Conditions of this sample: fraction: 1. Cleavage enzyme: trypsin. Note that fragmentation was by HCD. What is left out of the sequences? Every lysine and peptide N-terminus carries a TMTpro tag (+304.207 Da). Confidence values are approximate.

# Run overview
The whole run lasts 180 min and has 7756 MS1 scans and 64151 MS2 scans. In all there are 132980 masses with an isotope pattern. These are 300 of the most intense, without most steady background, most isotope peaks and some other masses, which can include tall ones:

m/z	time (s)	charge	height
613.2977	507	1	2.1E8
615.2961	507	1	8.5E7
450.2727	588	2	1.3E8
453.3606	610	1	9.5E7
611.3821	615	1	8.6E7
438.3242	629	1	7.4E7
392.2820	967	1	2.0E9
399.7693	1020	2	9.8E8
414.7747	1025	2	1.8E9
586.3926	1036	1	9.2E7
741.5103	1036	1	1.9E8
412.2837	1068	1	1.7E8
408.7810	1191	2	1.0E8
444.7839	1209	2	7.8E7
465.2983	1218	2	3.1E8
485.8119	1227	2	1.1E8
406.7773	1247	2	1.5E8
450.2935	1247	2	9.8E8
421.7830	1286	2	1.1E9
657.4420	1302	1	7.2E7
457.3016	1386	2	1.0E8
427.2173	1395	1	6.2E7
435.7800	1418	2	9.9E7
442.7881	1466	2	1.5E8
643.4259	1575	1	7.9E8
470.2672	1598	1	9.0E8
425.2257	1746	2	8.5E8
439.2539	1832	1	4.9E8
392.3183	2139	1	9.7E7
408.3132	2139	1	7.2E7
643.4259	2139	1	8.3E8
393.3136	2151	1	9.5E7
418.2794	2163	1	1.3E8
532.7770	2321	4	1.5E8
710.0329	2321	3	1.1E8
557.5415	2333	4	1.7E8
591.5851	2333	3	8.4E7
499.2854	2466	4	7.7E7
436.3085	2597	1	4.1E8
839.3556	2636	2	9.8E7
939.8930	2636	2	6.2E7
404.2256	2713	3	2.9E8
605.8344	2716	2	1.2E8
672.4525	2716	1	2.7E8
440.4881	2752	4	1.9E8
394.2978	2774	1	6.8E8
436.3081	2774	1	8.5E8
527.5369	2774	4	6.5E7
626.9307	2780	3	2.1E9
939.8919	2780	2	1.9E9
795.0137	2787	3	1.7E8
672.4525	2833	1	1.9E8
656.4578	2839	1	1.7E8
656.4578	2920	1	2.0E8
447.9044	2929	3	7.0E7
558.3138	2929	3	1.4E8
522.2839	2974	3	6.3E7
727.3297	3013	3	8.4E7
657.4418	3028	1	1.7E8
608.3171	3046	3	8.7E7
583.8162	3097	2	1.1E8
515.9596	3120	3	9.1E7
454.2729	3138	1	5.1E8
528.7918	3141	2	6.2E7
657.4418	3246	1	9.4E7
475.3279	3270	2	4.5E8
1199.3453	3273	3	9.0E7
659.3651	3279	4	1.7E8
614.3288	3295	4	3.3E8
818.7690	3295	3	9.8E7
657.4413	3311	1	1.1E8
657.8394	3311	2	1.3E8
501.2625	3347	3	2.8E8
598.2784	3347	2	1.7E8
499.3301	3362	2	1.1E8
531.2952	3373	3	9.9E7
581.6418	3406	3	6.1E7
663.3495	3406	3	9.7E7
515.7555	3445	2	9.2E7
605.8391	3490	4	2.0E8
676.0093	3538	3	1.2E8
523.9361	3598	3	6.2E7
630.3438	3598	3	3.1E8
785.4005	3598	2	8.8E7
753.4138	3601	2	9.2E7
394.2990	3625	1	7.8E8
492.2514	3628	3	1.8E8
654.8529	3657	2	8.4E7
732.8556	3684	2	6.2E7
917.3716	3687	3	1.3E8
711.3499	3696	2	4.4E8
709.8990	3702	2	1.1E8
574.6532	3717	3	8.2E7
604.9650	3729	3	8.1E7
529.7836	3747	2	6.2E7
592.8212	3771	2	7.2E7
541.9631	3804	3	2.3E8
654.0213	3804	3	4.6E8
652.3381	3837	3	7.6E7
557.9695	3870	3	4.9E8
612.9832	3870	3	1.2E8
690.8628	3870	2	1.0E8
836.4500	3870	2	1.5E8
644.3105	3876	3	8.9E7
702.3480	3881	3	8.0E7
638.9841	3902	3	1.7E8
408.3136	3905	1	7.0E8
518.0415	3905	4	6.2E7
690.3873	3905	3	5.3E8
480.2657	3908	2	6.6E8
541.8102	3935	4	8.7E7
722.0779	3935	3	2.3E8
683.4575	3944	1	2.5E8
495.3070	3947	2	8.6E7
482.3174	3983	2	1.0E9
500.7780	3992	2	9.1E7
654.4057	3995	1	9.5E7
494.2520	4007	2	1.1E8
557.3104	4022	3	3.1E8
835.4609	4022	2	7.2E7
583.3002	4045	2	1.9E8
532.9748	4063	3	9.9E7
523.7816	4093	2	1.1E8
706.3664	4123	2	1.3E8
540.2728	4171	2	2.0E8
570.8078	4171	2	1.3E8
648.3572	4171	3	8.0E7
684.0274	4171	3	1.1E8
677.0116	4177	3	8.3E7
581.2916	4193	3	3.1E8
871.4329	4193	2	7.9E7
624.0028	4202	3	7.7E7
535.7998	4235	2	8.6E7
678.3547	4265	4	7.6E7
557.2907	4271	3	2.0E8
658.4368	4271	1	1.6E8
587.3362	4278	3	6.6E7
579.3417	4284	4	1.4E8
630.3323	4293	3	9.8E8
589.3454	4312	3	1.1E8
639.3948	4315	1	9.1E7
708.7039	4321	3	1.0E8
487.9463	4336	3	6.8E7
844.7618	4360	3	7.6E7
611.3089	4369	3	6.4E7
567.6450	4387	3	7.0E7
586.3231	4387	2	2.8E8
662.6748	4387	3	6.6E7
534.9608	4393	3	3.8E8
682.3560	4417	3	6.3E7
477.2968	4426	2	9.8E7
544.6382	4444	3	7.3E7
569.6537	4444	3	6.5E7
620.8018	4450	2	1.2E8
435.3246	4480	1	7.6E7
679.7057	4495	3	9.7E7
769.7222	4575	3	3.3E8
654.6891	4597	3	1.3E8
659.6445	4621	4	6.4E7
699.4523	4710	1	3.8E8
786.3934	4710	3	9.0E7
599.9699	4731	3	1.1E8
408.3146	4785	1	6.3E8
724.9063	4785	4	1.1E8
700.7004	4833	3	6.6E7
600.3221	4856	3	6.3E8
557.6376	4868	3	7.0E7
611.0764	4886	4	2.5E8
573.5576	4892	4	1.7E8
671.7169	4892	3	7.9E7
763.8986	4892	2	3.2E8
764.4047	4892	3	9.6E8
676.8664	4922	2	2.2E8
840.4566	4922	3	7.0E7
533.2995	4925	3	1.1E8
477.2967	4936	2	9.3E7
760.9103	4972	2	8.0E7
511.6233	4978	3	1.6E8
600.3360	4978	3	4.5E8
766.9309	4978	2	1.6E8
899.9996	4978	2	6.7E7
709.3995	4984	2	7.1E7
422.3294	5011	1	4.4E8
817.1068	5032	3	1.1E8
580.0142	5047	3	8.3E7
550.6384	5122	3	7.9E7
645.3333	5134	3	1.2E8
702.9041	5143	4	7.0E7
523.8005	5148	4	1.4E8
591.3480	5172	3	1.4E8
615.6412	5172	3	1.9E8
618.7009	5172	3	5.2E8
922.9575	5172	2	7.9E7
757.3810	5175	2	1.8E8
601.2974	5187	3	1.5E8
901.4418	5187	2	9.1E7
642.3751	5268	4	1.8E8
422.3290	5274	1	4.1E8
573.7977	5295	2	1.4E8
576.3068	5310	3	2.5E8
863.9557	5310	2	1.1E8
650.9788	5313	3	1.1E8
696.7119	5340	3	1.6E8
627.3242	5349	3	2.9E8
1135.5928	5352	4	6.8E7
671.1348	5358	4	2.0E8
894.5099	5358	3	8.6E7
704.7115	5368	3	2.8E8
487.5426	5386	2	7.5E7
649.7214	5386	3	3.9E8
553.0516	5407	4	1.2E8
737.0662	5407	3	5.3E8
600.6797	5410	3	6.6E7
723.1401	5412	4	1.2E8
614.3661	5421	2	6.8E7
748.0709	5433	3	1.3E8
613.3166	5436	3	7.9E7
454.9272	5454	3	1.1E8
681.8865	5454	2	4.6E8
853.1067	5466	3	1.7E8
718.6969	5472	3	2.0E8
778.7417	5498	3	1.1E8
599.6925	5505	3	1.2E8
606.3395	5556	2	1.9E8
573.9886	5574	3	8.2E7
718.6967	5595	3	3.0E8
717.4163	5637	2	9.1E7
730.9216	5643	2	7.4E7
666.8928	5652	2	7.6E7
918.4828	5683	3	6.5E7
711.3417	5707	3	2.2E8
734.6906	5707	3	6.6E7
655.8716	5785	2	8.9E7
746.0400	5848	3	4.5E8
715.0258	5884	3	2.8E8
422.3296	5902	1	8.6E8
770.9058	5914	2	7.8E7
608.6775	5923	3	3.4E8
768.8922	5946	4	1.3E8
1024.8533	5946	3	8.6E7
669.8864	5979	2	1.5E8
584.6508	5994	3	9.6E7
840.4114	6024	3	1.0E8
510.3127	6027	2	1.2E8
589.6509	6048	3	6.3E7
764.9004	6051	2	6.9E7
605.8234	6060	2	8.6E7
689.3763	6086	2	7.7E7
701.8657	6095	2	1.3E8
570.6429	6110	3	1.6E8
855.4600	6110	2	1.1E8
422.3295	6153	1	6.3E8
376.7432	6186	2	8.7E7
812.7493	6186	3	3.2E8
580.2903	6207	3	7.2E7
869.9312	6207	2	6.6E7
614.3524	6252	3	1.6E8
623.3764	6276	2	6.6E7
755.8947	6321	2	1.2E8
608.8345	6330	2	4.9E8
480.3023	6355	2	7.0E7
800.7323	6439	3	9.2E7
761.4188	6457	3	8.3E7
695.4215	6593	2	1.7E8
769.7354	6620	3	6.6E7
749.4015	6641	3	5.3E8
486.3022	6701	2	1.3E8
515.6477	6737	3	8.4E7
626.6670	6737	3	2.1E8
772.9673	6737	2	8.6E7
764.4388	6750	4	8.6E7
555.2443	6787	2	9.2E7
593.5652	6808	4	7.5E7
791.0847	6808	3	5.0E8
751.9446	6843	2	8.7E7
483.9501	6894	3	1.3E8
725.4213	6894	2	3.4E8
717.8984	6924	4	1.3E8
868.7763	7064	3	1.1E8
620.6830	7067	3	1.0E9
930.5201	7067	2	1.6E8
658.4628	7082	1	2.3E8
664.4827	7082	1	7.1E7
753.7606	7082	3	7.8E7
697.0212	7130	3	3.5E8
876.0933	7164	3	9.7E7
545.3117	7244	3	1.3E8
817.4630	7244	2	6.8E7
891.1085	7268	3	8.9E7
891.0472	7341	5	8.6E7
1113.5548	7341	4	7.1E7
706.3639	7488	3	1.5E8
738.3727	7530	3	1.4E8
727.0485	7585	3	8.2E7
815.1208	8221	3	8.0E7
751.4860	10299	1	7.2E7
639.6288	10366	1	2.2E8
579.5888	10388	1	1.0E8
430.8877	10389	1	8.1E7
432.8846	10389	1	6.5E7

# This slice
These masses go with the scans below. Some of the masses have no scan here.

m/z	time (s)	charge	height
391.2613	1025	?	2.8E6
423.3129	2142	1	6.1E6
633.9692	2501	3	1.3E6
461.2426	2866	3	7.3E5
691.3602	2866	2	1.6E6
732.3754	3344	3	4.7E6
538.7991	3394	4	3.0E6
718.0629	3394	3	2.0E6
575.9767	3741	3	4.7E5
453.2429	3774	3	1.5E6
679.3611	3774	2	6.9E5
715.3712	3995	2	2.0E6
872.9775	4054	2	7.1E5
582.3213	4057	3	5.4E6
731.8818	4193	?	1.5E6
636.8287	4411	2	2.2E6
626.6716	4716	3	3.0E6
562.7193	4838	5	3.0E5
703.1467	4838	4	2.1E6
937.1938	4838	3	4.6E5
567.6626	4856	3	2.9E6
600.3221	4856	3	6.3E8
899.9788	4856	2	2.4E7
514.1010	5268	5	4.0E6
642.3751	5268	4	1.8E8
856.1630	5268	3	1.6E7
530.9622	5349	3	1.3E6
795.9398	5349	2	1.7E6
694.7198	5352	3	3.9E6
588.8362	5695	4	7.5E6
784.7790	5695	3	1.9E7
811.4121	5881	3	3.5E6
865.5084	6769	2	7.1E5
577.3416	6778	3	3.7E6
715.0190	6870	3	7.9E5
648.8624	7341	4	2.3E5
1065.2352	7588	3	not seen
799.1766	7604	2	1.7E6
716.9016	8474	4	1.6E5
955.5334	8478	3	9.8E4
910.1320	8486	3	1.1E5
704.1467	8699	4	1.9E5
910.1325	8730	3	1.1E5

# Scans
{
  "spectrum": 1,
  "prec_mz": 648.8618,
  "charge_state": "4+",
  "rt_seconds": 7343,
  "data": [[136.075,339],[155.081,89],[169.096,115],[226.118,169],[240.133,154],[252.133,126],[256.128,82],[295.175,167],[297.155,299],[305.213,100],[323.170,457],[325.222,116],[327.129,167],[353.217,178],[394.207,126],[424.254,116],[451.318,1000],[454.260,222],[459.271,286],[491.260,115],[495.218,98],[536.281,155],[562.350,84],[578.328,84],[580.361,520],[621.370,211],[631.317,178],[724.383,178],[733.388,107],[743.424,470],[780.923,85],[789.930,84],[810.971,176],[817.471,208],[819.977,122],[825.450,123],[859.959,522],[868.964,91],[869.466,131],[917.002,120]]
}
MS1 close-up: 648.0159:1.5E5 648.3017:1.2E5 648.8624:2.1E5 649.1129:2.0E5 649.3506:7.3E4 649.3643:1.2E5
Interpreted peaks: 451.318 [y1] | 580.361 [y2] | 743.424 [y3] | 733.388 [b10++] | 789.930 [b11++] | 825.450 [b12++] | 868.964 [b13++] | 562.350 [y2-H2O] | 817.471 [b5-H3PO4] | 724.383 [b10-H2O++] | 780.923 [b11-H2O++] | 819.977 [b13-H3PO4++] | 859.959 [b13-H2O++] | 136.075 [immonium Y] | 305.213 [cleaved tag] | 869.466 [b13++ iso1]
Best hit: QTITS(+79.97)PRPISIASIYEK [low, 55%] / QT(+79.97)ITSPRPISIASIYEK [very low, 30%] / QTIT(+79.97)SPRPISIASIYEK [very low, 10%]
The fragments leave the site open.

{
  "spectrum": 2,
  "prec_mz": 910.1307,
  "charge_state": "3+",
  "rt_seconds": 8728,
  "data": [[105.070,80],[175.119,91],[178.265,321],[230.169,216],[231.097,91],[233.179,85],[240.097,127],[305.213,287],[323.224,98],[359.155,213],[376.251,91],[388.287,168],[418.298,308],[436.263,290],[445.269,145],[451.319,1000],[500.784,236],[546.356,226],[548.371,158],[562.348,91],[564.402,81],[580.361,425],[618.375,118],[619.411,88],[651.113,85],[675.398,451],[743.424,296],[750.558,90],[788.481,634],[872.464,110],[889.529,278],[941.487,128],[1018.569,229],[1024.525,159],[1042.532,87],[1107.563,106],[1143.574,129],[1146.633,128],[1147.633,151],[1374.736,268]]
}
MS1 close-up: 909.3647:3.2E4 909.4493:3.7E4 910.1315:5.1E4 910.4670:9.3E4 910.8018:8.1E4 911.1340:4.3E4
Interpreted peaks: 451.319 [y1] | 580.361 [y2] | 743.424 [y3] | 872.464 [y4] | 418.298 [b1] | 546.356 [b2] | 675.398 [b3] | 788.481 [b4] | 889.529 [b5] | 1018.569 [b6] | 1146.633 [b7] | 1374.736 [b9] | 562.348 [y2-H2O] | 941.487 [y5-H3PO4] | 1042.532 [y6-H3PO4] | 1143.574 [y7-H3PO4] | 231.097 [internal TE] | 359.155 [internal TEQ] | 305.213 [cleaved tag] | 1147.633 [b7 iso1]
Best hit: IQEITEQLDITTS(+79.97)EYEK [fairly high, 95%]

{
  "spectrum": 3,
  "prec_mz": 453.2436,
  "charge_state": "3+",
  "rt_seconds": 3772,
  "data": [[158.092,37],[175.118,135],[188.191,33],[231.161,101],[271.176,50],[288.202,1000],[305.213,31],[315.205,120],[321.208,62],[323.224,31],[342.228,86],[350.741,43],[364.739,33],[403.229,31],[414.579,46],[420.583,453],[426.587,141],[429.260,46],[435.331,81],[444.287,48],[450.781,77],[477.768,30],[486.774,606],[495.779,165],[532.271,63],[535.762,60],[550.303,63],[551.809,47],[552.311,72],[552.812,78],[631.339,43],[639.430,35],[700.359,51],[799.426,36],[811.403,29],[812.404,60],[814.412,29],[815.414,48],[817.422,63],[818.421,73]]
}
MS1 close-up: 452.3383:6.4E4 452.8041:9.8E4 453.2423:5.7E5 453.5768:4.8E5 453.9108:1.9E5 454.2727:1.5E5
Interpreted peaks: 175.118 [y1] | 288.202 [y2] | 403.229 [y3] | 532.271 [y4] | 631.339 [y5] | 231.161 [b1++] | 535.762 [b6++] | 158.092 [y1-NH3] | 271.176 [y2-NH3] | 700.359 [y6-H3PO4] | 799.426 [y7-H3PO4] | 315.205 [b3-H3PO4++] | 364.739 [b4-H3PO4++] | 429.260 [b5-H3PO4++] | 486.774 [b6-H3PO4++] | 420.583 [parent-H3PO4+++] | 305.213 [cleaved tag]
Best hit: RVS(+79.97)VEDLR [high, 99%]

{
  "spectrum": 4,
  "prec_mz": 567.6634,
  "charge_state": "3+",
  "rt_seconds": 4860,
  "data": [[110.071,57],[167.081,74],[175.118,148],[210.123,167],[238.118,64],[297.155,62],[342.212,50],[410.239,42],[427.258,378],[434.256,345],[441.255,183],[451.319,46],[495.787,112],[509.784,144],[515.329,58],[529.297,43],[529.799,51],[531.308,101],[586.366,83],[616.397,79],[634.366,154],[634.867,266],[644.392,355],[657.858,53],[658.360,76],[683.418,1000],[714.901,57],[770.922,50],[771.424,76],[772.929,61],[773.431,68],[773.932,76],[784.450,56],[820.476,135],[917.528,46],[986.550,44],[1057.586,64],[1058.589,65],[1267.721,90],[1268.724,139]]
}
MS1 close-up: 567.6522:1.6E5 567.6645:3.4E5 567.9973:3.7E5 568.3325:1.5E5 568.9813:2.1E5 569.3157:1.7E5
Interpreted peaks: 175.118 [y1] | 515.329 [y4] | 586.366 [y5] | 683.418 [y6] | 342.212 [y6++] | 820.476 [y7] | 917.528 [y8] | 986.550 [y9] | 1057.586 [y10] | 529.297 [y10++] | 1267.721 [y12] | 634.366 [y12++] | 434.256 [b1] | 531.308 [b2] | 644.392 [b3] | 784.450 [b5] | 509.784 [b7++] | 657.858 [b10++] | 616.397 [a3] | 167.081 [internal S(-18.01)P] | 238.118 [internal AS(-18.01)P] | 297.155 [internal PAQ] | 410.239 [internal PAQL] | 110.071 [immonium H] | 529.799 [y10++ iso1] | 658.360 [b10++ iso1] | 1058.589 [y10 iso1] | 1268.724 [y12 iso1]
Best hit: EPLAS(-18.01)PHPAQLVR [fairly high, 90%]

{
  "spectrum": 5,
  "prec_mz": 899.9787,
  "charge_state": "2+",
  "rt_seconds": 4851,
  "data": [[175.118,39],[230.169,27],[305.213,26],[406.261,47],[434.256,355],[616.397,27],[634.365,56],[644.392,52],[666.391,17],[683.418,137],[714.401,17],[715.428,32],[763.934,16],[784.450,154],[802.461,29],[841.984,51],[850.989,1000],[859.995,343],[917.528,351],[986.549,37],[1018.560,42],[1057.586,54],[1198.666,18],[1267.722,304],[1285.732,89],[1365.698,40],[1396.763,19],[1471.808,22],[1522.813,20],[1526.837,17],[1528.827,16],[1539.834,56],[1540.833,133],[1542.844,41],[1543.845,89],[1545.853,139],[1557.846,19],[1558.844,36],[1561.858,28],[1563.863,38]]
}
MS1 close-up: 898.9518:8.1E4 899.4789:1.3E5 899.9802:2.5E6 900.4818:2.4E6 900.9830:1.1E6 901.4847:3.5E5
Against scan 4, the neutral mass is about 97.97 Da heavier. Recurring here: scan 4's b1, b3, y1, y6 and y8. Moved by the same mass: scan 4's y12 to 1365.698.
Interpreted peaks: 175.118 [y1] | 683.418 [y6] | 917.528 [y8] | 1365.698 [y12] | 434.256 [b1] | 644.392 [b3] | 715.428 [b4] | 666.391 [y6-NH3] | 986.549 [y9-H3PO4] | 1057.586 [y10-H3PO4] | 1267.722 [y12-H3PO4] | 634.365 [y12-H3PO4++] | 784.450 [b5-H3PO4] | 1018.560 [b7-H3PO4] | 714.401 [b11-H3PO4++] | 763.934 [b12-H3PO4++] | 406.261 [a1] | 616.397 [a3] | 850.989 [parent-H3PO4++] | 305.213 [cleaved tag]
Best hit: EPLAS(+79.97)PHPAQLVR [high, 99%]

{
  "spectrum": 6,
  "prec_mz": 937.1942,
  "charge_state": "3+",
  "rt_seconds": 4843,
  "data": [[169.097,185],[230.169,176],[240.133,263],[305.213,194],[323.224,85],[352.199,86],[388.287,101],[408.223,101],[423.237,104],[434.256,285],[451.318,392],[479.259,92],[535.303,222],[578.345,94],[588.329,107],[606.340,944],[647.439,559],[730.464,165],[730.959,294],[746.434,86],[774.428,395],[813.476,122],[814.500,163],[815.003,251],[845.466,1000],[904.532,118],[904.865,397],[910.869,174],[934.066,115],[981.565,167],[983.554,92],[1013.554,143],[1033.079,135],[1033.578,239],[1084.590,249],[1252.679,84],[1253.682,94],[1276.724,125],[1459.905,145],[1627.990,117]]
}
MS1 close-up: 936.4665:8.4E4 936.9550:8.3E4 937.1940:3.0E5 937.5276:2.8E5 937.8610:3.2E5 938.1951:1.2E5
Interpreted peaks: 451.318 [y1] | 647.439 [y3] | 434.256 [b1] | 535.303 [b2] | 606.340 [b3] | 774.428 [b5] | 845.466 [b6] | 1013.554 [b8] | 1084.590 [b9] | 1252.679 [b11] | 1459.905 [y8-H3PO4] | 730.464 [y8-H3PO4++] | 1627.990 [y10-H3PO4] | 814.500 [y10-H3PO4++] | 934.066 [y13-H3PO4++] | 588.329 [b3-H2O] | 1033.079 [b16-H3PO4++] | 578.345 [a3] | 746.434 [a5] | 904.532 [parent-H3PO4+++] | 169.097 [internal AP] | 240.133 [internal APA] | 408.223 [internal PAAPA] | 479.259 [internal PAAPAA] | 305.213 [cleaved tag] | 815.003 [y10-H3PO4++ iso1] | 1033.578 [b16-H3PO4++ iso1] | 1253.682 [b11 iso1]
Best hit: ETAPAAPAAPAPAEKT(+79.97)PVK [high, 99%]

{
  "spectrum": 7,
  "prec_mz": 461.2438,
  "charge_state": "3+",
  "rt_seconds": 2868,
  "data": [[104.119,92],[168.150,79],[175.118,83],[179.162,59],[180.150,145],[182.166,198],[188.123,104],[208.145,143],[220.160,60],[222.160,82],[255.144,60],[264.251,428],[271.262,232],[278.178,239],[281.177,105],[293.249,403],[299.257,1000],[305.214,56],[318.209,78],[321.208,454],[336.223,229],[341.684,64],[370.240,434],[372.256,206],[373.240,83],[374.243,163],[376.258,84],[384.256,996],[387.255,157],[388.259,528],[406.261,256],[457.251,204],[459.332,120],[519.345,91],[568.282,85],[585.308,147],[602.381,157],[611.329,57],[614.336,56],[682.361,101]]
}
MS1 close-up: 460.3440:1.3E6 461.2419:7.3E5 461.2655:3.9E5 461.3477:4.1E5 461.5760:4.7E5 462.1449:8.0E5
Interpreted peaks: 175.118 [y1] | 457.251 [y4] | 585.308 [y5] | 682.361 [y6] | 341.684 [y6++] | 406.261 [b1] | 519.345 [b2] | 255.144 [y2-NH3] | 568.282 [y5-NH3] | 602.381 [b3-H3PO4] | 305.214 [cleaved tag]
Best hit: TIT(+79.97)PQNAPR [high, 99%]

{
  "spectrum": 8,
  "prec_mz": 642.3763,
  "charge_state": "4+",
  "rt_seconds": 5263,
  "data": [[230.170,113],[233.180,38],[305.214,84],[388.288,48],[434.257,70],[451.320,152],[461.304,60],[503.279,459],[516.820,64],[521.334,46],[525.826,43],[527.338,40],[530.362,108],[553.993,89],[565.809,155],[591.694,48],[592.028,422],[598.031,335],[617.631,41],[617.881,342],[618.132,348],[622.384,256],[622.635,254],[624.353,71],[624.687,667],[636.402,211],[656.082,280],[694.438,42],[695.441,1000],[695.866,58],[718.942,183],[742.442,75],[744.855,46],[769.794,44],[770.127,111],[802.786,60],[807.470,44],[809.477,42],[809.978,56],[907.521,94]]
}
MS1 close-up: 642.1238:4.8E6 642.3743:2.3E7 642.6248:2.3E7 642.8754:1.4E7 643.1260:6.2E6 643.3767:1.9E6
Interpreted peaks: 451.320 [y1] | 695.441 [y3] | 907.521 [y5] | 718.942 [y7++] | 656.082 [y9+++] | 434.257 [b1] | 565.809 [b4++] | 553.993 [b6+++] | 624.687 [b8+++] | 503.279 [b2-H3PO4] | 516.820 [b4-H3PO4++] | 617.881 [parent-H3PO4++++] | 530.362 [internal PK] | 742.442 [internal PKPD] | 305.214 [cleaved tag] | 618.132 [parent-H3PO4++++ iso1]
Best hit: ES(+79.97)PKPKPDPFK [high, 98%]

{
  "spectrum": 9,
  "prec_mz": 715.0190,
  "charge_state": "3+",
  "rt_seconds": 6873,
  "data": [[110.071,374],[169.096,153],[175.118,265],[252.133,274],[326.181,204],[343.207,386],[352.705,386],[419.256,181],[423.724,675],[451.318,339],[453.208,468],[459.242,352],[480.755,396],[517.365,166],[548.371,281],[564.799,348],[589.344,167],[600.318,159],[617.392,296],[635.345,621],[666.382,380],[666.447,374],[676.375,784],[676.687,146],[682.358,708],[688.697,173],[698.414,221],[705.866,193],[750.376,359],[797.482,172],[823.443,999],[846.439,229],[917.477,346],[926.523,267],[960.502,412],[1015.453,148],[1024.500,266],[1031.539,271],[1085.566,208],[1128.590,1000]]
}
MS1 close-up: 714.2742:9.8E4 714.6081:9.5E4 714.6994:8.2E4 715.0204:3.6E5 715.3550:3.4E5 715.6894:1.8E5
Interpreted peaks: 175.118 [y1] | 343.207 [y3] | 589.344 [y5] | 676.375 [y6] | 823.443 [y7] | 960.502 [y8] | 480.755 [y8++] | 1031.539 [y9] | 1128.590 [y10] | 564.799 [y10++] | 600.318 [y11++] | 705.866 [y13++] | 419.256 [b1] | 1015.453 [b6] | 326.181 [y3-NH3] | 635.345 [b3-H3PO4] | 846.439 [b5-H3PO4] | 917.477 [b6-H3PO4] | 1085.566 [b8-H3PO4] | 682.358 [parent-H3PO4+++] | 169.096 [internal AP] | 110.071 [immonium H]
Best hit: NFS(+79.97)PNAPAHFSFVPAR [fairly high, 95%]

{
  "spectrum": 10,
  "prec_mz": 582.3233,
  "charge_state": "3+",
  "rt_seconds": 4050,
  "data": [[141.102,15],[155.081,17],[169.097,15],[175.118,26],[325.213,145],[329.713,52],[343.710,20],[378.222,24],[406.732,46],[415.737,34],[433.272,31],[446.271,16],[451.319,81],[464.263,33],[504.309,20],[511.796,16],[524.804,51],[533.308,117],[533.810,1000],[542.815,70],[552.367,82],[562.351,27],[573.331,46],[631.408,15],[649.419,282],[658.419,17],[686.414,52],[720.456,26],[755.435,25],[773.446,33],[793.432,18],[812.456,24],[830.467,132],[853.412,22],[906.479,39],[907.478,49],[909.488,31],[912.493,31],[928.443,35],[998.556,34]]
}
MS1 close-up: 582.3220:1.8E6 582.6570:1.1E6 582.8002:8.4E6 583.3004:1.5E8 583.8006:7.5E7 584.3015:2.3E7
Interpreted peaks: 451.319 [y1] | 552.367 [y2] | 649.419 [y3] | 325.213 [y3++] | 720.456 [y4] | 433.272 [b1] | 504.309 [b2] | 928.443 [b6] | 631.408 [y3-H2O] | 573.331 [b3-H3PO4] | 686.414 [b4-H3PO4] | 773.446 [b5-H3PO4] | 853.412 [b5-H2O] | 830.467 [b6-H3PO4] | 998.556 [b8-H3PO4]
Best hit: QAS(+79.97)ISGPAPTK [high, 98%]

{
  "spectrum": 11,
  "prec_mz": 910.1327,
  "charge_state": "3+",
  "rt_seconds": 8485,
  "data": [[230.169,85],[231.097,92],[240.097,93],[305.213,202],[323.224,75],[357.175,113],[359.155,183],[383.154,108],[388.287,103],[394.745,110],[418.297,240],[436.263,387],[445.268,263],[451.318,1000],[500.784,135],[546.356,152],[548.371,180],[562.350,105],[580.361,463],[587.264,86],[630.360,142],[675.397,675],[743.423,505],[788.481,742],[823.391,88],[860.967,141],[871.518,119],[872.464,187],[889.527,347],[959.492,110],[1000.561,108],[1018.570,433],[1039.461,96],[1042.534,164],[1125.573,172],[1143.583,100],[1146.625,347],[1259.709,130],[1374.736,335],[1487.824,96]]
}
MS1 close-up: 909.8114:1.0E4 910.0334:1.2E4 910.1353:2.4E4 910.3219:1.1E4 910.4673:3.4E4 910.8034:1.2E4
Same precursor as scan 2, but 4 min earlier. Recurring here: scan 2's b5, b6, b7, b9, y1, y2, y3 and y4.
Interpreted peaks: 451.318 [y1] | 580.361 [y2] | 743.423 [y3] | 872.464 [y4] | 1039.461 [y5] | 418.297 [b1] | 546.356 [b2] | 675.397 [b3] | 788.481 [b4] | 889.527 [b5] | 1018.570 [b6] | 1146.625 [b7] | 1259.709 [b8] | 1374.736 [b9] | 1487.824 [b10] | 562.350 [y2-H2O] | 1042.534 [y6-H3PO4] | 1143.583 [y7-H3PO4] | 871.518 [b5-H2O] | 1000.561 [b6-H2O] | 231.097 [internal TE] | 357.175 [internal QLD] | 359.155 [internal TEQ] | 305.213 [cleaved tag]
Best hit: IQEITEQLDITTS(+79.97)EYEK [low, 60%] / IQEITEQLDITT(+79.97)SEYEK [very low, 35%]
The fragments leave the site open.

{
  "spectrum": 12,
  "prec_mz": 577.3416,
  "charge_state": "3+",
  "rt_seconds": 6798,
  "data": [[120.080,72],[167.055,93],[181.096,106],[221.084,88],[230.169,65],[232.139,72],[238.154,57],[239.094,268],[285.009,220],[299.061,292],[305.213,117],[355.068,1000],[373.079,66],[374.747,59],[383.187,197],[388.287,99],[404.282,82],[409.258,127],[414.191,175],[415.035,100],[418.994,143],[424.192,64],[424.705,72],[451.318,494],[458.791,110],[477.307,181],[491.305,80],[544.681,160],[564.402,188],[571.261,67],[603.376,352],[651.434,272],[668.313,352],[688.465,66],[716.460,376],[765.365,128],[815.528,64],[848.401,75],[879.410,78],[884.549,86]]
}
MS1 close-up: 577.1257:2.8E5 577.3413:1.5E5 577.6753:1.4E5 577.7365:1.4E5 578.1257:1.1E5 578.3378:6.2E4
Interpreted peaks: 451.318 [y1] | 564.402 [y2] | 651.434 [y3] | 374.747 [y4++] | 404.282 [b1] | 603.376 [b4] | 716.460 [b5] | 815.528 [b6] | 409.258 [y5-H3PO4++] | 458.791 [y6-H3PO4++] | 884.549 [b7-H3PO4] | 688.465 [a5] | 544.681 [parent-H3PO4+++] | 305.213 [cleaved tag]
Best hit: VAAGLVS(+79.97)PSLK [high, 99%]

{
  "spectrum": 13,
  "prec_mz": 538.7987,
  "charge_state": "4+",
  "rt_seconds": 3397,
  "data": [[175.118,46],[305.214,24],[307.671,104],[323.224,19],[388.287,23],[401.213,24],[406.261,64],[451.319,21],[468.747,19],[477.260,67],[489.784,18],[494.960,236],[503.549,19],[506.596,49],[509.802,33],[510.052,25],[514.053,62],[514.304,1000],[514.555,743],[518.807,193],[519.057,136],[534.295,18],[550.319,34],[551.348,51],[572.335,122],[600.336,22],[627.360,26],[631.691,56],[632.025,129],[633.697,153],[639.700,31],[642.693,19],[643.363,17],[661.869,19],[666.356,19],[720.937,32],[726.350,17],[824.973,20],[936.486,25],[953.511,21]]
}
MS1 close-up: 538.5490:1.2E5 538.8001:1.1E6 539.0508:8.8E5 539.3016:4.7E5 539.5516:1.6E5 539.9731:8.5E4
Interpreted peaks: 175.118 [y1] | 401.213 [y3] | 307.671 [y5++] | 953.511 [y8] | 477.260 [y8++] | 494.960 [y10+++] | 406.261 [b1] | 600.336 [b5++] | 726.350 [y6-NH3] | 936.486 [y8-NH3] | 468.747 [y8-NH3++] | 824.973 [y12-H3PO4++] | 572.335 [b3-H3PO4] | 551.348 [b5-H3PO4++] | 720.937 [b8-H3PO4++] | 514.304 [parent-H3PO4++++] | 534.295 [parent-H2O++++] | 305.214 [cleaved tag] | 514.555 [parent-H3PO4++++ iso1]
Best hit: TPS(+79.97)PKPLEGRPER [high, 99%]

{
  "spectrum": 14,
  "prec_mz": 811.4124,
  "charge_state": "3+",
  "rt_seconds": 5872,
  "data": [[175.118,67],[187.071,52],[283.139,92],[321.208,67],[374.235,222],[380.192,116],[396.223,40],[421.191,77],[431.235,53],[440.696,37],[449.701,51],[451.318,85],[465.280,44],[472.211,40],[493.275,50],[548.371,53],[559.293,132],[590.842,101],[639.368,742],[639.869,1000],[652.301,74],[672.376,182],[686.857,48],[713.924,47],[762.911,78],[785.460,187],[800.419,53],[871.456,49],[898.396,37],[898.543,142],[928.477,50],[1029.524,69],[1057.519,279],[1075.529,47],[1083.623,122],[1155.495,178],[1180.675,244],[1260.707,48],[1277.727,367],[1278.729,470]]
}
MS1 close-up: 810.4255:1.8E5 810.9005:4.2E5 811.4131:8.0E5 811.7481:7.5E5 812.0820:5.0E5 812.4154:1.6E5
Interpreted peaks: 175.118 [y1] | 431.235 [y3] | 559.293 [y4] | 672.376 [y5] | 785.460 [y6] | 898.543 [y7] | 1083.623 [y9] | 1180.675 [y10] | 590.842 [y10++] | 1277.727 [y11] | 639.368 [y11++] | 472.211 [b1] | 898.396 [b6] | 1155.495 [b9] | 1260.707 [y11-NH3] | 652.301 [b3-H2O] | 800.419 [b6-H3PO4] | 871.456 [b7-H3PO4] | 928.477 [b8-H3PO4] | 1057.519 [b9-H3PO4] | 187.071 [internal GE] | 283.139 [internal PGQ] | 380.192 [internal PPGQ] | 396.223 [internal PGQL] | 493.275 [internal PPGQL] | 639.869 [y11++ iso1] | 1278.729 [y11 iso1]
Best hit: S(+79.97)PTNGGAGEPPGQLLLQQQR [high, 99%]

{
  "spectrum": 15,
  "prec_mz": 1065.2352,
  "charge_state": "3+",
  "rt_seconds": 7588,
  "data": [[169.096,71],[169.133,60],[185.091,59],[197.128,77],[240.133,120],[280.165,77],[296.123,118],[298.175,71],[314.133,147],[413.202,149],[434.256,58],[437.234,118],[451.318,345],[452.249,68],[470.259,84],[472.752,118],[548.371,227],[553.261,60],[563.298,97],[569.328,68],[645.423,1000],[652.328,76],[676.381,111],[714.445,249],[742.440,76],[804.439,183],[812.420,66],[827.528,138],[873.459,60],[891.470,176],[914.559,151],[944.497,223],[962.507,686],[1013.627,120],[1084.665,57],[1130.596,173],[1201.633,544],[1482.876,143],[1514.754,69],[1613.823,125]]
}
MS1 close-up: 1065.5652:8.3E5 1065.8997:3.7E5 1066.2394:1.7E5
Interpreted peaks: 451.318 [y1] | 548.371 [y2] | 645.423 [y3] | 812.420 [y4] | 434.256 [b1] | 563.298 [b2] | 676.381 [b3] | 804.439 [b4] | 891.470 [b5] | 962.507 [b6] | 1130.596 [b8] | 1201.633 [b9] | 1514.754 [b12] | 1613.823 [b13] | 714.445 [y4-H3PO4] | 827.528 [y5-H3PO4] | 914.559 [y6-H3PO4] | 1013.627 [y7-H3PO4] | 1084.665 [y8-H3PO4] | 1482.876 [y12-H3PO4] | 873.459 [b5-H2O] | 944.497 [b6-H2O] | 169.096 [internal AP] | 169.133 [internal VP-CO] | 185.091 [internal PS] | 197.128 [internal VP] | 240.133 [internal APA] | 280.165 [internal PVT-H2O] | 296.123 [internal PSE-H2O] | 298.175 [internal PVT] | 314.133 [internal PSE] | 413.202 [internal PSEV] | 470.259 [internal PVTTA] | 553.261 [internal PAAPSE] | 569.328 [internal PVTTAV]
Best hit: EELQSAPAAPSEVPVTTAVSLS(+79.97)PPK [high, 99%]

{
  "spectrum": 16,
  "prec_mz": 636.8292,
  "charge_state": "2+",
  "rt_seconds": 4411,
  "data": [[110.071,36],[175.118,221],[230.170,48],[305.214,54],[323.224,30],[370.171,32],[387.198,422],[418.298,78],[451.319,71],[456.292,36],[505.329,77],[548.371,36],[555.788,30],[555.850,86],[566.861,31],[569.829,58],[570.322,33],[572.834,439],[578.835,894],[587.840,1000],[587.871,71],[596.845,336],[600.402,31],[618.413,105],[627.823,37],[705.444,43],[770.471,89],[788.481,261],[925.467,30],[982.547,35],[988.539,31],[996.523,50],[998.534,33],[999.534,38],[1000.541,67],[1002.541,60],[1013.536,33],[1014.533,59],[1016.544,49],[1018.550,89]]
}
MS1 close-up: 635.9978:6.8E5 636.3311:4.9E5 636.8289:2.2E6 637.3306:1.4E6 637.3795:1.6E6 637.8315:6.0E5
Interpreted peaks: 175.118 [y1] | 387.198 [y3] | 418.298 [b1] | 505.329 [b2] | 618.413 [b3] | 705.444 [b4] | 370.171 [y3-NH3] | 600.402 [b3-H2O] | 788.481 [b5-H3PO4] | 587.840 [parent-H3PO4++] | 627.823 [parent-H2O++] | 305.214 [cleaved tag]
Best hit: LSIST(+79.97)PDR [high, 98%]

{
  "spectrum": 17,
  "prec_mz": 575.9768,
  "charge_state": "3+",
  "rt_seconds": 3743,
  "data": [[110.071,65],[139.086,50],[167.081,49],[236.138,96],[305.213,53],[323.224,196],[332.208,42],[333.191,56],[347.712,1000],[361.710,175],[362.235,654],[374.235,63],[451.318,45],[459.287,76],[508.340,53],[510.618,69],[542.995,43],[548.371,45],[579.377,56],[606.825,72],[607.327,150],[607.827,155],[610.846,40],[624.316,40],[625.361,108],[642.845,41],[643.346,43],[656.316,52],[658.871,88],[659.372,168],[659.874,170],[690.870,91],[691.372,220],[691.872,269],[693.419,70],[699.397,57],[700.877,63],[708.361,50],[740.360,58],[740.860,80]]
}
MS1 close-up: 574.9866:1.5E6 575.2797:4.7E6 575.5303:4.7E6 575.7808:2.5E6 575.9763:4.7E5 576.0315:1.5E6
Interpreted peaks: 451.318 [y1] | 508.340 [y2] | 579.377 [y3] | 693.419 [y4] | 699.397 [b4-H3PO4] | 110.071 [immonium H] | 305.213 [cleaved tag]
Best hit: S(+79.97)PIDVHNAGK [medium, 80%]

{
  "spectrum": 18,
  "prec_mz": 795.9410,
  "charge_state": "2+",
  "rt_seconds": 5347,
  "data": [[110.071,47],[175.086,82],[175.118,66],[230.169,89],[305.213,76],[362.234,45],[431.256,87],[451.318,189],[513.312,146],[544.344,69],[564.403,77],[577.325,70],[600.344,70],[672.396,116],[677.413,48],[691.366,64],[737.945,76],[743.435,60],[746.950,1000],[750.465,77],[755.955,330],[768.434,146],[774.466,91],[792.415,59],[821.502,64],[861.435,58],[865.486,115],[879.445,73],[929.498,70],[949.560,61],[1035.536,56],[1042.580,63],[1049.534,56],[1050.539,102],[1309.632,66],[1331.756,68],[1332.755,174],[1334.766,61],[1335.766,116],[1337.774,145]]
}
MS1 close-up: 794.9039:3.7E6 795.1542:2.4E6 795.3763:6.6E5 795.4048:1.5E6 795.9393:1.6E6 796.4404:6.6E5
Interpreted peaks: 451.318 [y1] | 564.403 [y2] | 750.465 [y4] | 821.502 [y5] | 949.560 [y7] | 362.234 [b1] | 431.256 [b2-H3PO4] | 544.344 [b3-H3PO4] | 672.396 [b5-H3PO4] | 743.435 [b6-H3PO4] | 929.498 [b8-H3PO4] | 1042.580 [b9-H3PO4] | 746.950 [parent-H3PO4++] | 305.213 [cleaved tag]
Best hit: GS(+79.97)LGAAGELK [high, 98%]

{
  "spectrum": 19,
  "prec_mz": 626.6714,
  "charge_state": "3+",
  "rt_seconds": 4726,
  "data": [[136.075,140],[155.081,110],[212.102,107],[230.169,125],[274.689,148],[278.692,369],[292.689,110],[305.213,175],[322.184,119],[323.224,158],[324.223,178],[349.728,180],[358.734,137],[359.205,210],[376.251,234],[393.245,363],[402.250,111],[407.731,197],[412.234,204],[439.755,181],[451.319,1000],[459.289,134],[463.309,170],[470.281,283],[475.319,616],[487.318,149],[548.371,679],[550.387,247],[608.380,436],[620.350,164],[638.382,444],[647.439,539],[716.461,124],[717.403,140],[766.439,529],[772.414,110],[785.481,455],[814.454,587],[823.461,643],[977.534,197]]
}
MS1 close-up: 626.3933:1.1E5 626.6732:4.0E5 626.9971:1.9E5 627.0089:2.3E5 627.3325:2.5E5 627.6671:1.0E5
Interpreted peaks: 451.319 [y1] | 550.387 [y2] | 647.439 [y3] | 324.223 [y3++] | 376.251 [b1] | 475.319 [b2] | 638.382 [b3] | 766.439 [b4] | 823.461 [b5] | 977.534 [b7] | 716.461 [y4-H3PO4] | 358.734 [y4-H3PO4++] | 402.250 [y5-H3PO4++] | 155.081 [internal GP] | 212.102 [internal GPG] | 136.075 [immonium Y] | 305.213 [cleaved tag]
Best hit: AVYQGPGSS(+79.97)PVK [high, 98%]

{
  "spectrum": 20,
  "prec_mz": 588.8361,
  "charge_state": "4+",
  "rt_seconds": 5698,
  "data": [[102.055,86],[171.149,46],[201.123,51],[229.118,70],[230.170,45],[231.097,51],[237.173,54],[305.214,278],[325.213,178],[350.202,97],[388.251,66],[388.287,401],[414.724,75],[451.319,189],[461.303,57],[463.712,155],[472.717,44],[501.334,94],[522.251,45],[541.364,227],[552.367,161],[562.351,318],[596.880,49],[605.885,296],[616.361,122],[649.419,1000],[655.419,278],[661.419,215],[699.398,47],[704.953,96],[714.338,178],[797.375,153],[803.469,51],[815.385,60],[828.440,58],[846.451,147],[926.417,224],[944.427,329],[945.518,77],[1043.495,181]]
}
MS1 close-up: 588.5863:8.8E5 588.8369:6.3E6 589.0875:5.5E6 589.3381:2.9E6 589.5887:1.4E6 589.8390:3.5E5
Interpreted peaks: 451.319 [y1] | 552.367 [y2] | 649.419 [y3] | 325.213 [y3++] | 541.364 [y4++] | 605.885 [y5++] | 655.419 [y6++] | 704.953 [y7++] | 714.338 [b3] | 815.385 [b4] | 944.427 [b5] | 1043.495 [b6] | 596.880 [y5-H2O++] | 501.334 [b2-H3PO4] | 616.361 [b3-H3PO4] | 797.375 [b4-H2O] | 846.451 [b5-H3PO4] | 926.417 [b5-H2O] | 945.518 [b6-H3PO4] | 803.469 [b9-H3PO4++] | 201.123 [internal LD-CO] | 229.118 [internal LD] | 231.097 [internal TE] | 562.351 [internal EK] | 661.419 [internal VEK] | 102.055 [immonium E] | 305.214 [cleaved tag]
Best hit: T(+79.97)LDTEVVEKPTK [high, 99%]

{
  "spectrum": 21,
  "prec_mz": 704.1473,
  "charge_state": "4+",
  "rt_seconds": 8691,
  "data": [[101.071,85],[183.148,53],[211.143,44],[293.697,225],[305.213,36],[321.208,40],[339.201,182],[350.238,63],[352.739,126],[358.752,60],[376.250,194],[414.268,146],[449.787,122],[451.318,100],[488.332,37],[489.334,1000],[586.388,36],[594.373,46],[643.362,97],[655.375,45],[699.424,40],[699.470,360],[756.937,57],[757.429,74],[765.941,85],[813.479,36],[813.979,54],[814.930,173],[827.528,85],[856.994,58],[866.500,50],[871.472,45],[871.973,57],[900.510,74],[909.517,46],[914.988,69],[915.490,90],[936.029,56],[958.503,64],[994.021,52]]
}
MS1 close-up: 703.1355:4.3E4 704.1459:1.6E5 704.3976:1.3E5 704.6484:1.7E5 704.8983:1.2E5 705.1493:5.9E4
Interpreted peaks: 352.739 [y3++] | 643.362 [y8++] | 814.930 [y11++] | 871.472 [y12++] | 914.988 [y13++] | 958.503 [y14++] | 994.021 [y15++] | 376.250 [b1] | 489.334 [b2] | 586.388 [b3] | 699.470 [b4] | 827.528 [b5] | 594.373 [y8-H3PO4++] | 765.941 [y11-H3PO4++] | 909.517 [y14-H3PO4++] | 183.148 [internal IP-CO] | 211.143 [internal IP] | 339.201 [internal PLQ] | 101.071 [immonium Q] | 305.213 [cleaved tag] | 871.973 [y12++ iso1] | 915.490 [y13++ iso1]
Best hit: AIPLQASSLDDISLLST(+79.97)PKR [low, 55%] / AIPLQASSLDDISLLS(+79.97)TPKR [very low, 25%] / AIPLQASSLDDIS(+79.97)LLSTPKR [very low, 15%]
The fragments leave the site open.

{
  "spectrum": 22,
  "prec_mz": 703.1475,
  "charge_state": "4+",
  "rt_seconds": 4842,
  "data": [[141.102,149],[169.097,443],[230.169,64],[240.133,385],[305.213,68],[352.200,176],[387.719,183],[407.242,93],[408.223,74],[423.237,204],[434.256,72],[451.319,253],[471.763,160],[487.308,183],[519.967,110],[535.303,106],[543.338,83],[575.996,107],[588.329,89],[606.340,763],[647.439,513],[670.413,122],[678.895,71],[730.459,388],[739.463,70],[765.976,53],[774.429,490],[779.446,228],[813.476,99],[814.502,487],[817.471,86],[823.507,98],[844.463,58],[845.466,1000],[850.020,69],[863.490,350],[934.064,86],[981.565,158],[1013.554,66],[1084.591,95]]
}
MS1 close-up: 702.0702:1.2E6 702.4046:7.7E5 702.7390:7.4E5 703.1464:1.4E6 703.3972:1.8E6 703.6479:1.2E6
Same neutral mass as scan 6, at another charge and at about the same time. Recurring here: scan 6's b2, b3, b5, b6, b8, b9, y1 and y3.
Interpreted peaks: 451.319 [y1] | 647.439 [y3] | 779.446 [y8++] | 519.967 [y8+++] | 863.490 [y10++] | 575.996 [y10+++] | 434.256 [b1] | 535.303 [b2] | 606.340 [b3] | 774.429 [b5] | 845.466 [b6] | 1013.554 [b8] | 1084.591 [b9] | 730.459 [y8-H3PO4++] | 765.976 [y9-H3PO4++] | 814.502 [y10-H3PO4++] | 850.020 [y11-H3PO4++] | 934.064 [y13-H3PO4++] | 588.329 [b3-H2O] | 817.471 [a6] | 141.102 [internal AP-CO] | 169.097 [internal AP] | 240.133 [internal APA] | 408.223 [internal PAAPA] | 305.213 [cleaved tag]
Best hit: ETAPAAPAAPAPAEKT(+79.97)PVK [high, 99%]

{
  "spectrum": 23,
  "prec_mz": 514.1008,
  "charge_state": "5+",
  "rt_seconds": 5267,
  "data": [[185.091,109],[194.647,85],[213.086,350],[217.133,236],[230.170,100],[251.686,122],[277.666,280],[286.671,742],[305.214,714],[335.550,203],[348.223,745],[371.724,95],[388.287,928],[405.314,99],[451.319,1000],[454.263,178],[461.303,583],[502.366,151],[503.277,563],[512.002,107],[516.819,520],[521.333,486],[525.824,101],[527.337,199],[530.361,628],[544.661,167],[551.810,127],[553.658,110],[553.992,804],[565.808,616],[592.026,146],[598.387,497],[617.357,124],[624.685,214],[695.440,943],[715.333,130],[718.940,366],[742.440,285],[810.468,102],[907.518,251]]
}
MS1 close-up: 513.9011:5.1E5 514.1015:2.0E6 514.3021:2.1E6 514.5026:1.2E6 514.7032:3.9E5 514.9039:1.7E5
The same neutral mass as scan 8, in a different charge state and at about the same time. Shared peaks include scan 8's b4++, b6+++, b8+++, y1, y3, y5 and y7++.
Interpreted peaks: 451.319 [y1] | 598.387 [y2] | 695.440 [y3] | 348.223 [y3++] | 810.468 [y4] | 907.518 [y5] | 454.263 [y5++] | 718.940 [y7++] | 565.808 [b4++] | 553.992 [b6+++] | 624.685 [b8+++] | 503.277 [b2-H3PO4] | 516.819 [b4-H3PO4++] | 185.091 [internal PD-CO] | 213.086 [internal PD] | 502.366 [internal PK-CO] | 530.361 [internal PK] | 742.440 [internal PKPD] | 305.214 [cleaved tag]
Best hit: ES(+79.97)PKPKPDPFK [fairly high, 95%]

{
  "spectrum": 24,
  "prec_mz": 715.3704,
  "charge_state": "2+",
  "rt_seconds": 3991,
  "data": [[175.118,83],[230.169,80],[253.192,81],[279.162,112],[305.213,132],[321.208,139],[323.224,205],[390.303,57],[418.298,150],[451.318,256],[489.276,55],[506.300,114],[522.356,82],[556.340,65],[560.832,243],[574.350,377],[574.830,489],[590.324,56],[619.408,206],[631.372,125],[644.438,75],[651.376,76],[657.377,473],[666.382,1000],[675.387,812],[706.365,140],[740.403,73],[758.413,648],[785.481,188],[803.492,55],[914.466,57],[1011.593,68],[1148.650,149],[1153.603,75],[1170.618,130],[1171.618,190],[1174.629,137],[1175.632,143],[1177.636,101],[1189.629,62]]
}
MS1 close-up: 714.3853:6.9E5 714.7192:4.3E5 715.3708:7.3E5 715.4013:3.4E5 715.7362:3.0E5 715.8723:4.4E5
Interpreted peaks: 175.118 [y1] | 489.276 [y4] | 590.324 [y5] | 758.413 [y7] | 418.298 [b1] | 740.403 [y7-H2O] | 914.466 [y9-H3PO4] | 574.350 [b3-H3PO4] | 390.303 [a1] | 666.382 [parent-H3PO4++] | 706.365 [parent-H2O++] | 305.213 [cleaved tag]
Best hit: LSS(+79.97)PATLNSR [fairly high, 95%] / LS(+79.97)SPATLNSR [very low, 5%]
The fragments leave the site open.

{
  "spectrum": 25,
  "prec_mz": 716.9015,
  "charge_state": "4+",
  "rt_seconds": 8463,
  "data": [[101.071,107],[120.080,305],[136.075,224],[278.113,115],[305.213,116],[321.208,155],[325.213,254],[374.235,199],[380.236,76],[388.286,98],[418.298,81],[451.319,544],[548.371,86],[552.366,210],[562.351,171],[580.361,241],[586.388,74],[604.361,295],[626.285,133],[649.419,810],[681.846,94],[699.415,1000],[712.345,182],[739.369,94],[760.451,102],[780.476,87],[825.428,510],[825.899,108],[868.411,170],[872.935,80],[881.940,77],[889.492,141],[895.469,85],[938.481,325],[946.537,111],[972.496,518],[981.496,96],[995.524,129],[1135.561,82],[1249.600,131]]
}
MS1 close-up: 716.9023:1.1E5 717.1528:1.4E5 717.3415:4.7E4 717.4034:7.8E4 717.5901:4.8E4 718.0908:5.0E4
Interpreted peaks: 451.319 [y1] | 552.366 [y2] | 649.419 [y3] | 325.213 [y3++] | 626.285 [b3] | 739.369 [b4] | 868.411 [b5] | 981.496 [b6] | 881.940 [b13++] | 938.481 [b14++] | 760.451 [y4-NH3] | 380.236 [y4-H2O++] | 872.935 [b13-H2O++] | 889.492 [b14-H3PO4++] | 101.071 [immonium Q] | 305.213 [cleaved tag]
Best hit: S(+79.97)PGLELPVM(+15.99)SHTILLVQPTK [fairly high, 90%]

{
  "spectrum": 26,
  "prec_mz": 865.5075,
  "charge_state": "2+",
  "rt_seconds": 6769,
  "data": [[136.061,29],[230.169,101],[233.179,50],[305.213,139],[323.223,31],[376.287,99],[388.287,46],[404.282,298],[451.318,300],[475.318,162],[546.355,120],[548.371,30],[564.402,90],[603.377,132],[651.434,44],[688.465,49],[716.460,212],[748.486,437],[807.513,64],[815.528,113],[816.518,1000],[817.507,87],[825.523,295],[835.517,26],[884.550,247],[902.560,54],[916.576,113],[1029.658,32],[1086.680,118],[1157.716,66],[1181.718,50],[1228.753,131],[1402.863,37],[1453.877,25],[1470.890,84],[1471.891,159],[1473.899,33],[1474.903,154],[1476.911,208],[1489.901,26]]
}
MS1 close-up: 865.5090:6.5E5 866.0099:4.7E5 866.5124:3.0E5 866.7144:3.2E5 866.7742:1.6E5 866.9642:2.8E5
Same neutral mass as scan 12, at another charge and at about the same time. Shared peaks include that scan's b1, b4, b5, b6, y1, y2 and y3.
Interpreted peaks: 451.318 [y1] | 564.402 [y2] | 651.434 [y3] | 748.486 [y4] | 404.282 [b1] | 475.318 [b2] | 546.355 [b3] | 603.377 [b4] | 716.460 [b5] | 815.528 [b6] | 817.507 [y5-H3PO4] | 916.576 [y6-H3PO4] | 1029.658 [y7-H3PO4] | 1086.680 [y8-H3PO4] | 1157.716 [y9-H3PO4] | 1228.753 [y10-H3PO4] | 884.550 [b7-H3PO4] | 1181.718 [b10-H3PO4] | 376.287 [a1] | 688.465 [a5] | 816.518 [parent-H3PO4++] | 305.213 [cleaved tag]
Best hit: VAAGLVS(+79.97)PSLK [high, 99%]

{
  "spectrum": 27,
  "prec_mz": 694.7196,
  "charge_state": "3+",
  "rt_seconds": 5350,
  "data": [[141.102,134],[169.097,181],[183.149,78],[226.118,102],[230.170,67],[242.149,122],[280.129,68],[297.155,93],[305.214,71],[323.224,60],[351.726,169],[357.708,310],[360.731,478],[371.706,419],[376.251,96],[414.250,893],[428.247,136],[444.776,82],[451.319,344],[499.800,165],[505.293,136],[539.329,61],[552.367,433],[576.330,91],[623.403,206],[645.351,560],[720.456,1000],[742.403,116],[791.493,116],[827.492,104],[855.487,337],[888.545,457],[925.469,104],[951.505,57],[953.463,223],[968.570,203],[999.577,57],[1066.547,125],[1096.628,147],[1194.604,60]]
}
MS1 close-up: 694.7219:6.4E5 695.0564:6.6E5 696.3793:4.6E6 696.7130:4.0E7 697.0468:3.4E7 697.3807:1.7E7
Interpreted peaks: 451.319 [y1] | 552.367 [y2] | 623.403 [y3] | 720.456 [y4] | 360.731 [y4++] | 791.493 [y5] | 888.545 [y6] | 444.776 [y6++] | 376.251 [b1] | 505.293 [b2] | 576.330 [b3] | 953.463 [b6] | 1066.547 [b7] | 1194.604 [b8] | 351.726 [y4-H2O++] | 999.577 [y7-NH3] | 499.800 [y7-H2O++] | 645.351 [b4-H3PO4] | 742.403 [b5-H3PO4] | 855.487 [b6-H3PO4] | 968.570 [b7-H3PO4] | 1096.628 [b8-H3PO4] | 925.469 [a6] | 141.102 [internal PA-CO] | 169.097 [internal PA] | 226.118 [internal QP] | 242.149 [internal IQ] | 297.155 [internal QPA] | 305.214 [cleaved tag]
Best hit: AEAS(+79.97)PIIQPAPATK [high, 98%]

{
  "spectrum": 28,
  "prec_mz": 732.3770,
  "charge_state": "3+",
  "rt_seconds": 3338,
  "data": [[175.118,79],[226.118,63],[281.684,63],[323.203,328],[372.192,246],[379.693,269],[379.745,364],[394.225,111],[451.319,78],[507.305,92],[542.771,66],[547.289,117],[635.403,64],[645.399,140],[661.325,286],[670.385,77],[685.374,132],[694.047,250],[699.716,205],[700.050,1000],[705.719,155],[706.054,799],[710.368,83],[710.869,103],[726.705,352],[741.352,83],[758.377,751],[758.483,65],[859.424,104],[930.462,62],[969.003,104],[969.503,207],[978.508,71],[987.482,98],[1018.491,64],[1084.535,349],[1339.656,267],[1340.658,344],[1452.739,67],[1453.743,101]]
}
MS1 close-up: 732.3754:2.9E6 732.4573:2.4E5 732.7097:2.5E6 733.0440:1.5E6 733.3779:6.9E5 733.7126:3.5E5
Interpreted peaks: 175.118 [y1] | 661.325 [y7] | 758.377 [y8] | 379.693 [y8++] | 859.424 [y9] | 930.462 [y10] | 987.482 [y11] | 1084.535 [y12] | 542.771 [y12++] | 1339.656 [y15] | 1452.739 [y16] | 281.684 [b2++] | 372.192 [b3++] | 741.352 [y8-NH3] | 645.399 [b3-H3PO4] | 323.203 [b3-H3PO4++] | 758.483 [b4-H3PO4] | 379.745 [b4-H3PO4++] | 507.305 [b7-H3PO4++] | 547.289 [b7-H2O++] | 670.385 [b11-H3PO4++] | 710.368 [b11-H2O++] | 699.716 [parent-H3PO4+++] | 726.705 [parent-NH3+++] | 226.118 [internal PGA] | 710.869 [b11-H2O++ iso1] | 1340.658 [y15 iso1] | 1453.743 [y16 iso1]
Best hit: TRT(+79.97)LPGTPGATPPASGSSR [fairly high, 85%] / T(+79.97)RTLPGTPGATPPASGSSR [very low, 10%]
The fragments leave the site open.

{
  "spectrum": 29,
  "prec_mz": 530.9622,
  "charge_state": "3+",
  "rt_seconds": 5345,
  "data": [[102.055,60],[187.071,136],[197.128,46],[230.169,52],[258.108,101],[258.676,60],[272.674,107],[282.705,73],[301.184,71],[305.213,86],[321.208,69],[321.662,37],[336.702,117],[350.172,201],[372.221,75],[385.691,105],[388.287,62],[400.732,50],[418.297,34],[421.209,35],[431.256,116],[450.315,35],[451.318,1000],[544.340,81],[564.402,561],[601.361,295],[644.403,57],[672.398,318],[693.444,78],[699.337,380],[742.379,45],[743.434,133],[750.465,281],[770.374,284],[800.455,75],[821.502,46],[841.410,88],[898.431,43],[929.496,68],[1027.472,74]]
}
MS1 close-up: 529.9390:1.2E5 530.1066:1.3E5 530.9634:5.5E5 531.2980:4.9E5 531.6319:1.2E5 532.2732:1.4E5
Same neutral mass as scan 18, in a different charge state and at about the same time. Recurring here: scan 18's y1, y2, y4 and y5.
Interpreted peaks: 451.318 [y1] | 564.402 [y2] | 282.705 [y2++] | 693.444 [y3] | 750.465 [y4] | 821.502 [y5] | 699.337 [b4] | 770.374 [b5] | 841.410 [b6] | 898.431 [b7] | 1027.472 [b8] | 431.256 [b2-H3PO4] | 544.340 [b3-H3PO4] | 601.361 [b4-H3PO4] | 672.398 [b5-H3PO4] | 743.434 [b6-H3PO4] | 800.455 [b7-H3PO4] | 929.496 [b8-H3PO4] | 742.379 [a5] | 187.071 [internal GE] | 258.108 [internal AGE] | 102.055 [immonium E] | 305.213 [cleaved tag]
Best hit: GS(+79.97)LGAAGELK [fairly high, 95%]

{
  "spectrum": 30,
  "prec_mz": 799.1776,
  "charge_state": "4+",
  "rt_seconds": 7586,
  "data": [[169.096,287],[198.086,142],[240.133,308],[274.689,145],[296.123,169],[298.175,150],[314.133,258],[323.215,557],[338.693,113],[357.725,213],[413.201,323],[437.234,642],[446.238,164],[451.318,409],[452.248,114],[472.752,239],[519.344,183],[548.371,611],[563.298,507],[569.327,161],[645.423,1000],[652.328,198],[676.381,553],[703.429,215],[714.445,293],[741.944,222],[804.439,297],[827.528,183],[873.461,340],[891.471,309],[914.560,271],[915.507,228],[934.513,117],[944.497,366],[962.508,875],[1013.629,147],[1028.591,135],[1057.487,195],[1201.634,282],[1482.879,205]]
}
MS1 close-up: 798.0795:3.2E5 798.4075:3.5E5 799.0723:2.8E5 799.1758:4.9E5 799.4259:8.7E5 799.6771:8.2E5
Same neutral mass as scan 15, in a different charge state and at about the same time. Shared peaks include that scan's b3, b4, b5, b6, b9, y1, y2 and y3.
Interpreted peaks: 451.318 [y1] | 548.371 [y2] | 274.689 [y2++] | 645.423 [y3] | 323.215 [y3++] | 563.298 [b2] | 676.381 [b3] | 804.439 [b4] | 891.471 [b5] | 962.508 [b6] | 1201.634 [b9] | 714.445 [y4-H3PO4] | 357.725 [y4-H3PO4++] | 827.528 [y5-H3PO4] | 914.560 [y6-H3PO4] | 1013.629 [y7-H3PO4] | 1482.879 [y12-H3PO4] | 741.944 [y12-H3PO4++] | 873.461 [b5-H2O] | 944.497 [b6-H2O] | 934.513 [a6] | 169.096 [internal AP] | 240.133 [internal APA] | 296.123 [internal PSE-H2O] | 298.175 [internal PVT] | 314.133 [internal PSE] | 413.201 [internal PSEV] | 569.327 [internal PVTTAV]
Best hit: EELQSAPAAPSEVPVTTAVSLS(+79.97)PPK [high, 99%]

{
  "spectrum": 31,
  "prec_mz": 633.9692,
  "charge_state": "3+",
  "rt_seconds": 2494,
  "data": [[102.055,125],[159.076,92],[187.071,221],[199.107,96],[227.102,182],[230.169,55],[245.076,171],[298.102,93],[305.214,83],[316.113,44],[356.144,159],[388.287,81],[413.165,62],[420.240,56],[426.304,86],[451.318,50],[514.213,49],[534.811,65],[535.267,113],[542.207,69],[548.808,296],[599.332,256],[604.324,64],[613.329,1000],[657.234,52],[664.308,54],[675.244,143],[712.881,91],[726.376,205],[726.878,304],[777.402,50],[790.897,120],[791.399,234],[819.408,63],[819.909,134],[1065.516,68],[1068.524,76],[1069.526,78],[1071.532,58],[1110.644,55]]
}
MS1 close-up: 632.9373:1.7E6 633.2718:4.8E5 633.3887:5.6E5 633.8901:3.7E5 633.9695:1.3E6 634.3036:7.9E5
Interpreted peaks: 675.244 [y6] | 420.240 [b1] | 535.267 [b2] | 664.308 [b3] | 548.808 [b4++] | 613.329 [b5++] | 726.376 [b7++] | 790.897 [b8++] | 819.408 [b9++] | 245.076 [y2-H2O] | 657.234 [y6-H2O] | 604.324 [b5-H2O++] | 159.076 [internal EG-CO] | 187.071 [internal EG] | 199.107 [internal EP-CO] | 227.102 [internal EP] | 298.102 [internal EEG-H2O] | 316.113 [internal EEG] | 356.144 [internal EPE] | 413.165 [internal PEEG] | 542.207 [internal PEEGE] | 102.055 [immonium E] | 305.214 [cleaved tag] | 726.878 [b7++ iso1]
Best hit: DDEKEPEEGED [high, 99%]

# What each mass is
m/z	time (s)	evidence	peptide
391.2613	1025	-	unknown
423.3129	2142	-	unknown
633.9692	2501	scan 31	DDEKEPEEGED
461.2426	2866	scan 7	TIT(+79.97)PQNAPR
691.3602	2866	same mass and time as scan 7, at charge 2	TIT(+79.97)PQNAPR
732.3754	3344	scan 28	TRT(+79.97)LPGTPGATPPASGSSR (site uncertain)
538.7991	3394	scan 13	TPS(+79.97)PKPLEGRPER
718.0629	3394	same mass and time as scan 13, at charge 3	TPS(+79.97)PKPLEGRPER
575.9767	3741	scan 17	S(+79.97)PIDVHNAGK (uncertain)
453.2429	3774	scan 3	RVS(+79.97)VEDLR
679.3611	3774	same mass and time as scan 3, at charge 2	RVS(+79.97)VEDLR
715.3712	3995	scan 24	LSS(+79.97)PATLNSR (site uncertain)
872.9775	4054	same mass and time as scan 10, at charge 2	QAS(+79.97)ISGPAPTK
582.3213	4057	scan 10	QAS(+79.97)ISGPAPTK
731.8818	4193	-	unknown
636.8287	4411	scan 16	LSIST(+79.97)PDR
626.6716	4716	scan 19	AVYQGPGSS(+79.97)PVK
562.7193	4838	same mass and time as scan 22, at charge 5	ETAPAAPAAPAPAEKT(+79.97)PVK
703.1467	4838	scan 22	ETAPAAPAAPAPAEKT(+79.97)PVK
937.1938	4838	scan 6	ETAPAAPAAPAPAEKT(+79.97)PVK
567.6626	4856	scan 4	EPLAS(-18.01)PHPAQLVR
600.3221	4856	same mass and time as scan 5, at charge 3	EPLAS(+79.97)PHPAQLVR
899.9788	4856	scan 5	EPLAS(+79.97)PHPAQLVR
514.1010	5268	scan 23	ES(+79.97)PKPKPDPFK
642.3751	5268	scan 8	ES(+79.97)PKPKPDPFK
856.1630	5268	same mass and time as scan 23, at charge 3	ES(+79.97)PKPKPDPFK
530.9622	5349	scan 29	GS(+79.97)LGAAGELK
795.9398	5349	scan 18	GS(+79.97)LGAAGELK
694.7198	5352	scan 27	AEAS(+79.97)PIIQPAPATK
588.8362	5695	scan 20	T(+79.97)LDTEVVEKPTK
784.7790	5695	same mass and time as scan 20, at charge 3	T(+79.97)LDTEVVEKPTK
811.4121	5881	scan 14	S(+79.97)PTNGGAGEPPGQLLLQQQR
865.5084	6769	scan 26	VAAGLVS(+79.97)PSLK
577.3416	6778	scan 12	VAAGLVS(+79.97)PSLK
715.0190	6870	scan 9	NFS(+79.97)PNAPAHFSFVPAR
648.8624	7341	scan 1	QTITS(+79.97)PRPISIASIYEK (site uncertain)
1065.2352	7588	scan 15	EELQSAPAAPSEVPVTTAVSLS(+79.97)PPK
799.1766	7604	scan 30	EELQSAPAAPSEVPVTTAVSLS(+79.97)PPK
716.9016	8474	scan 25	S(+79.97)PGLELPVM(+15.99)SHTILLVQPTK
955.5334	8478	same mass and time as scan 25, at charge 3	S(+79.97)PGLELPVM(+15.99)SHTILLVQPTK
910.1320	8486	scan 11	IQEITEQLDITTS(+79.97)EYEK (site uncertain)
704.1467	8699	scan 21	AIPLQASSLDDISLLST(+79.97)PKR (site uncertain)
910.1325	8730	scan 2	IQEITEQLDITTS(+79.97)EYEK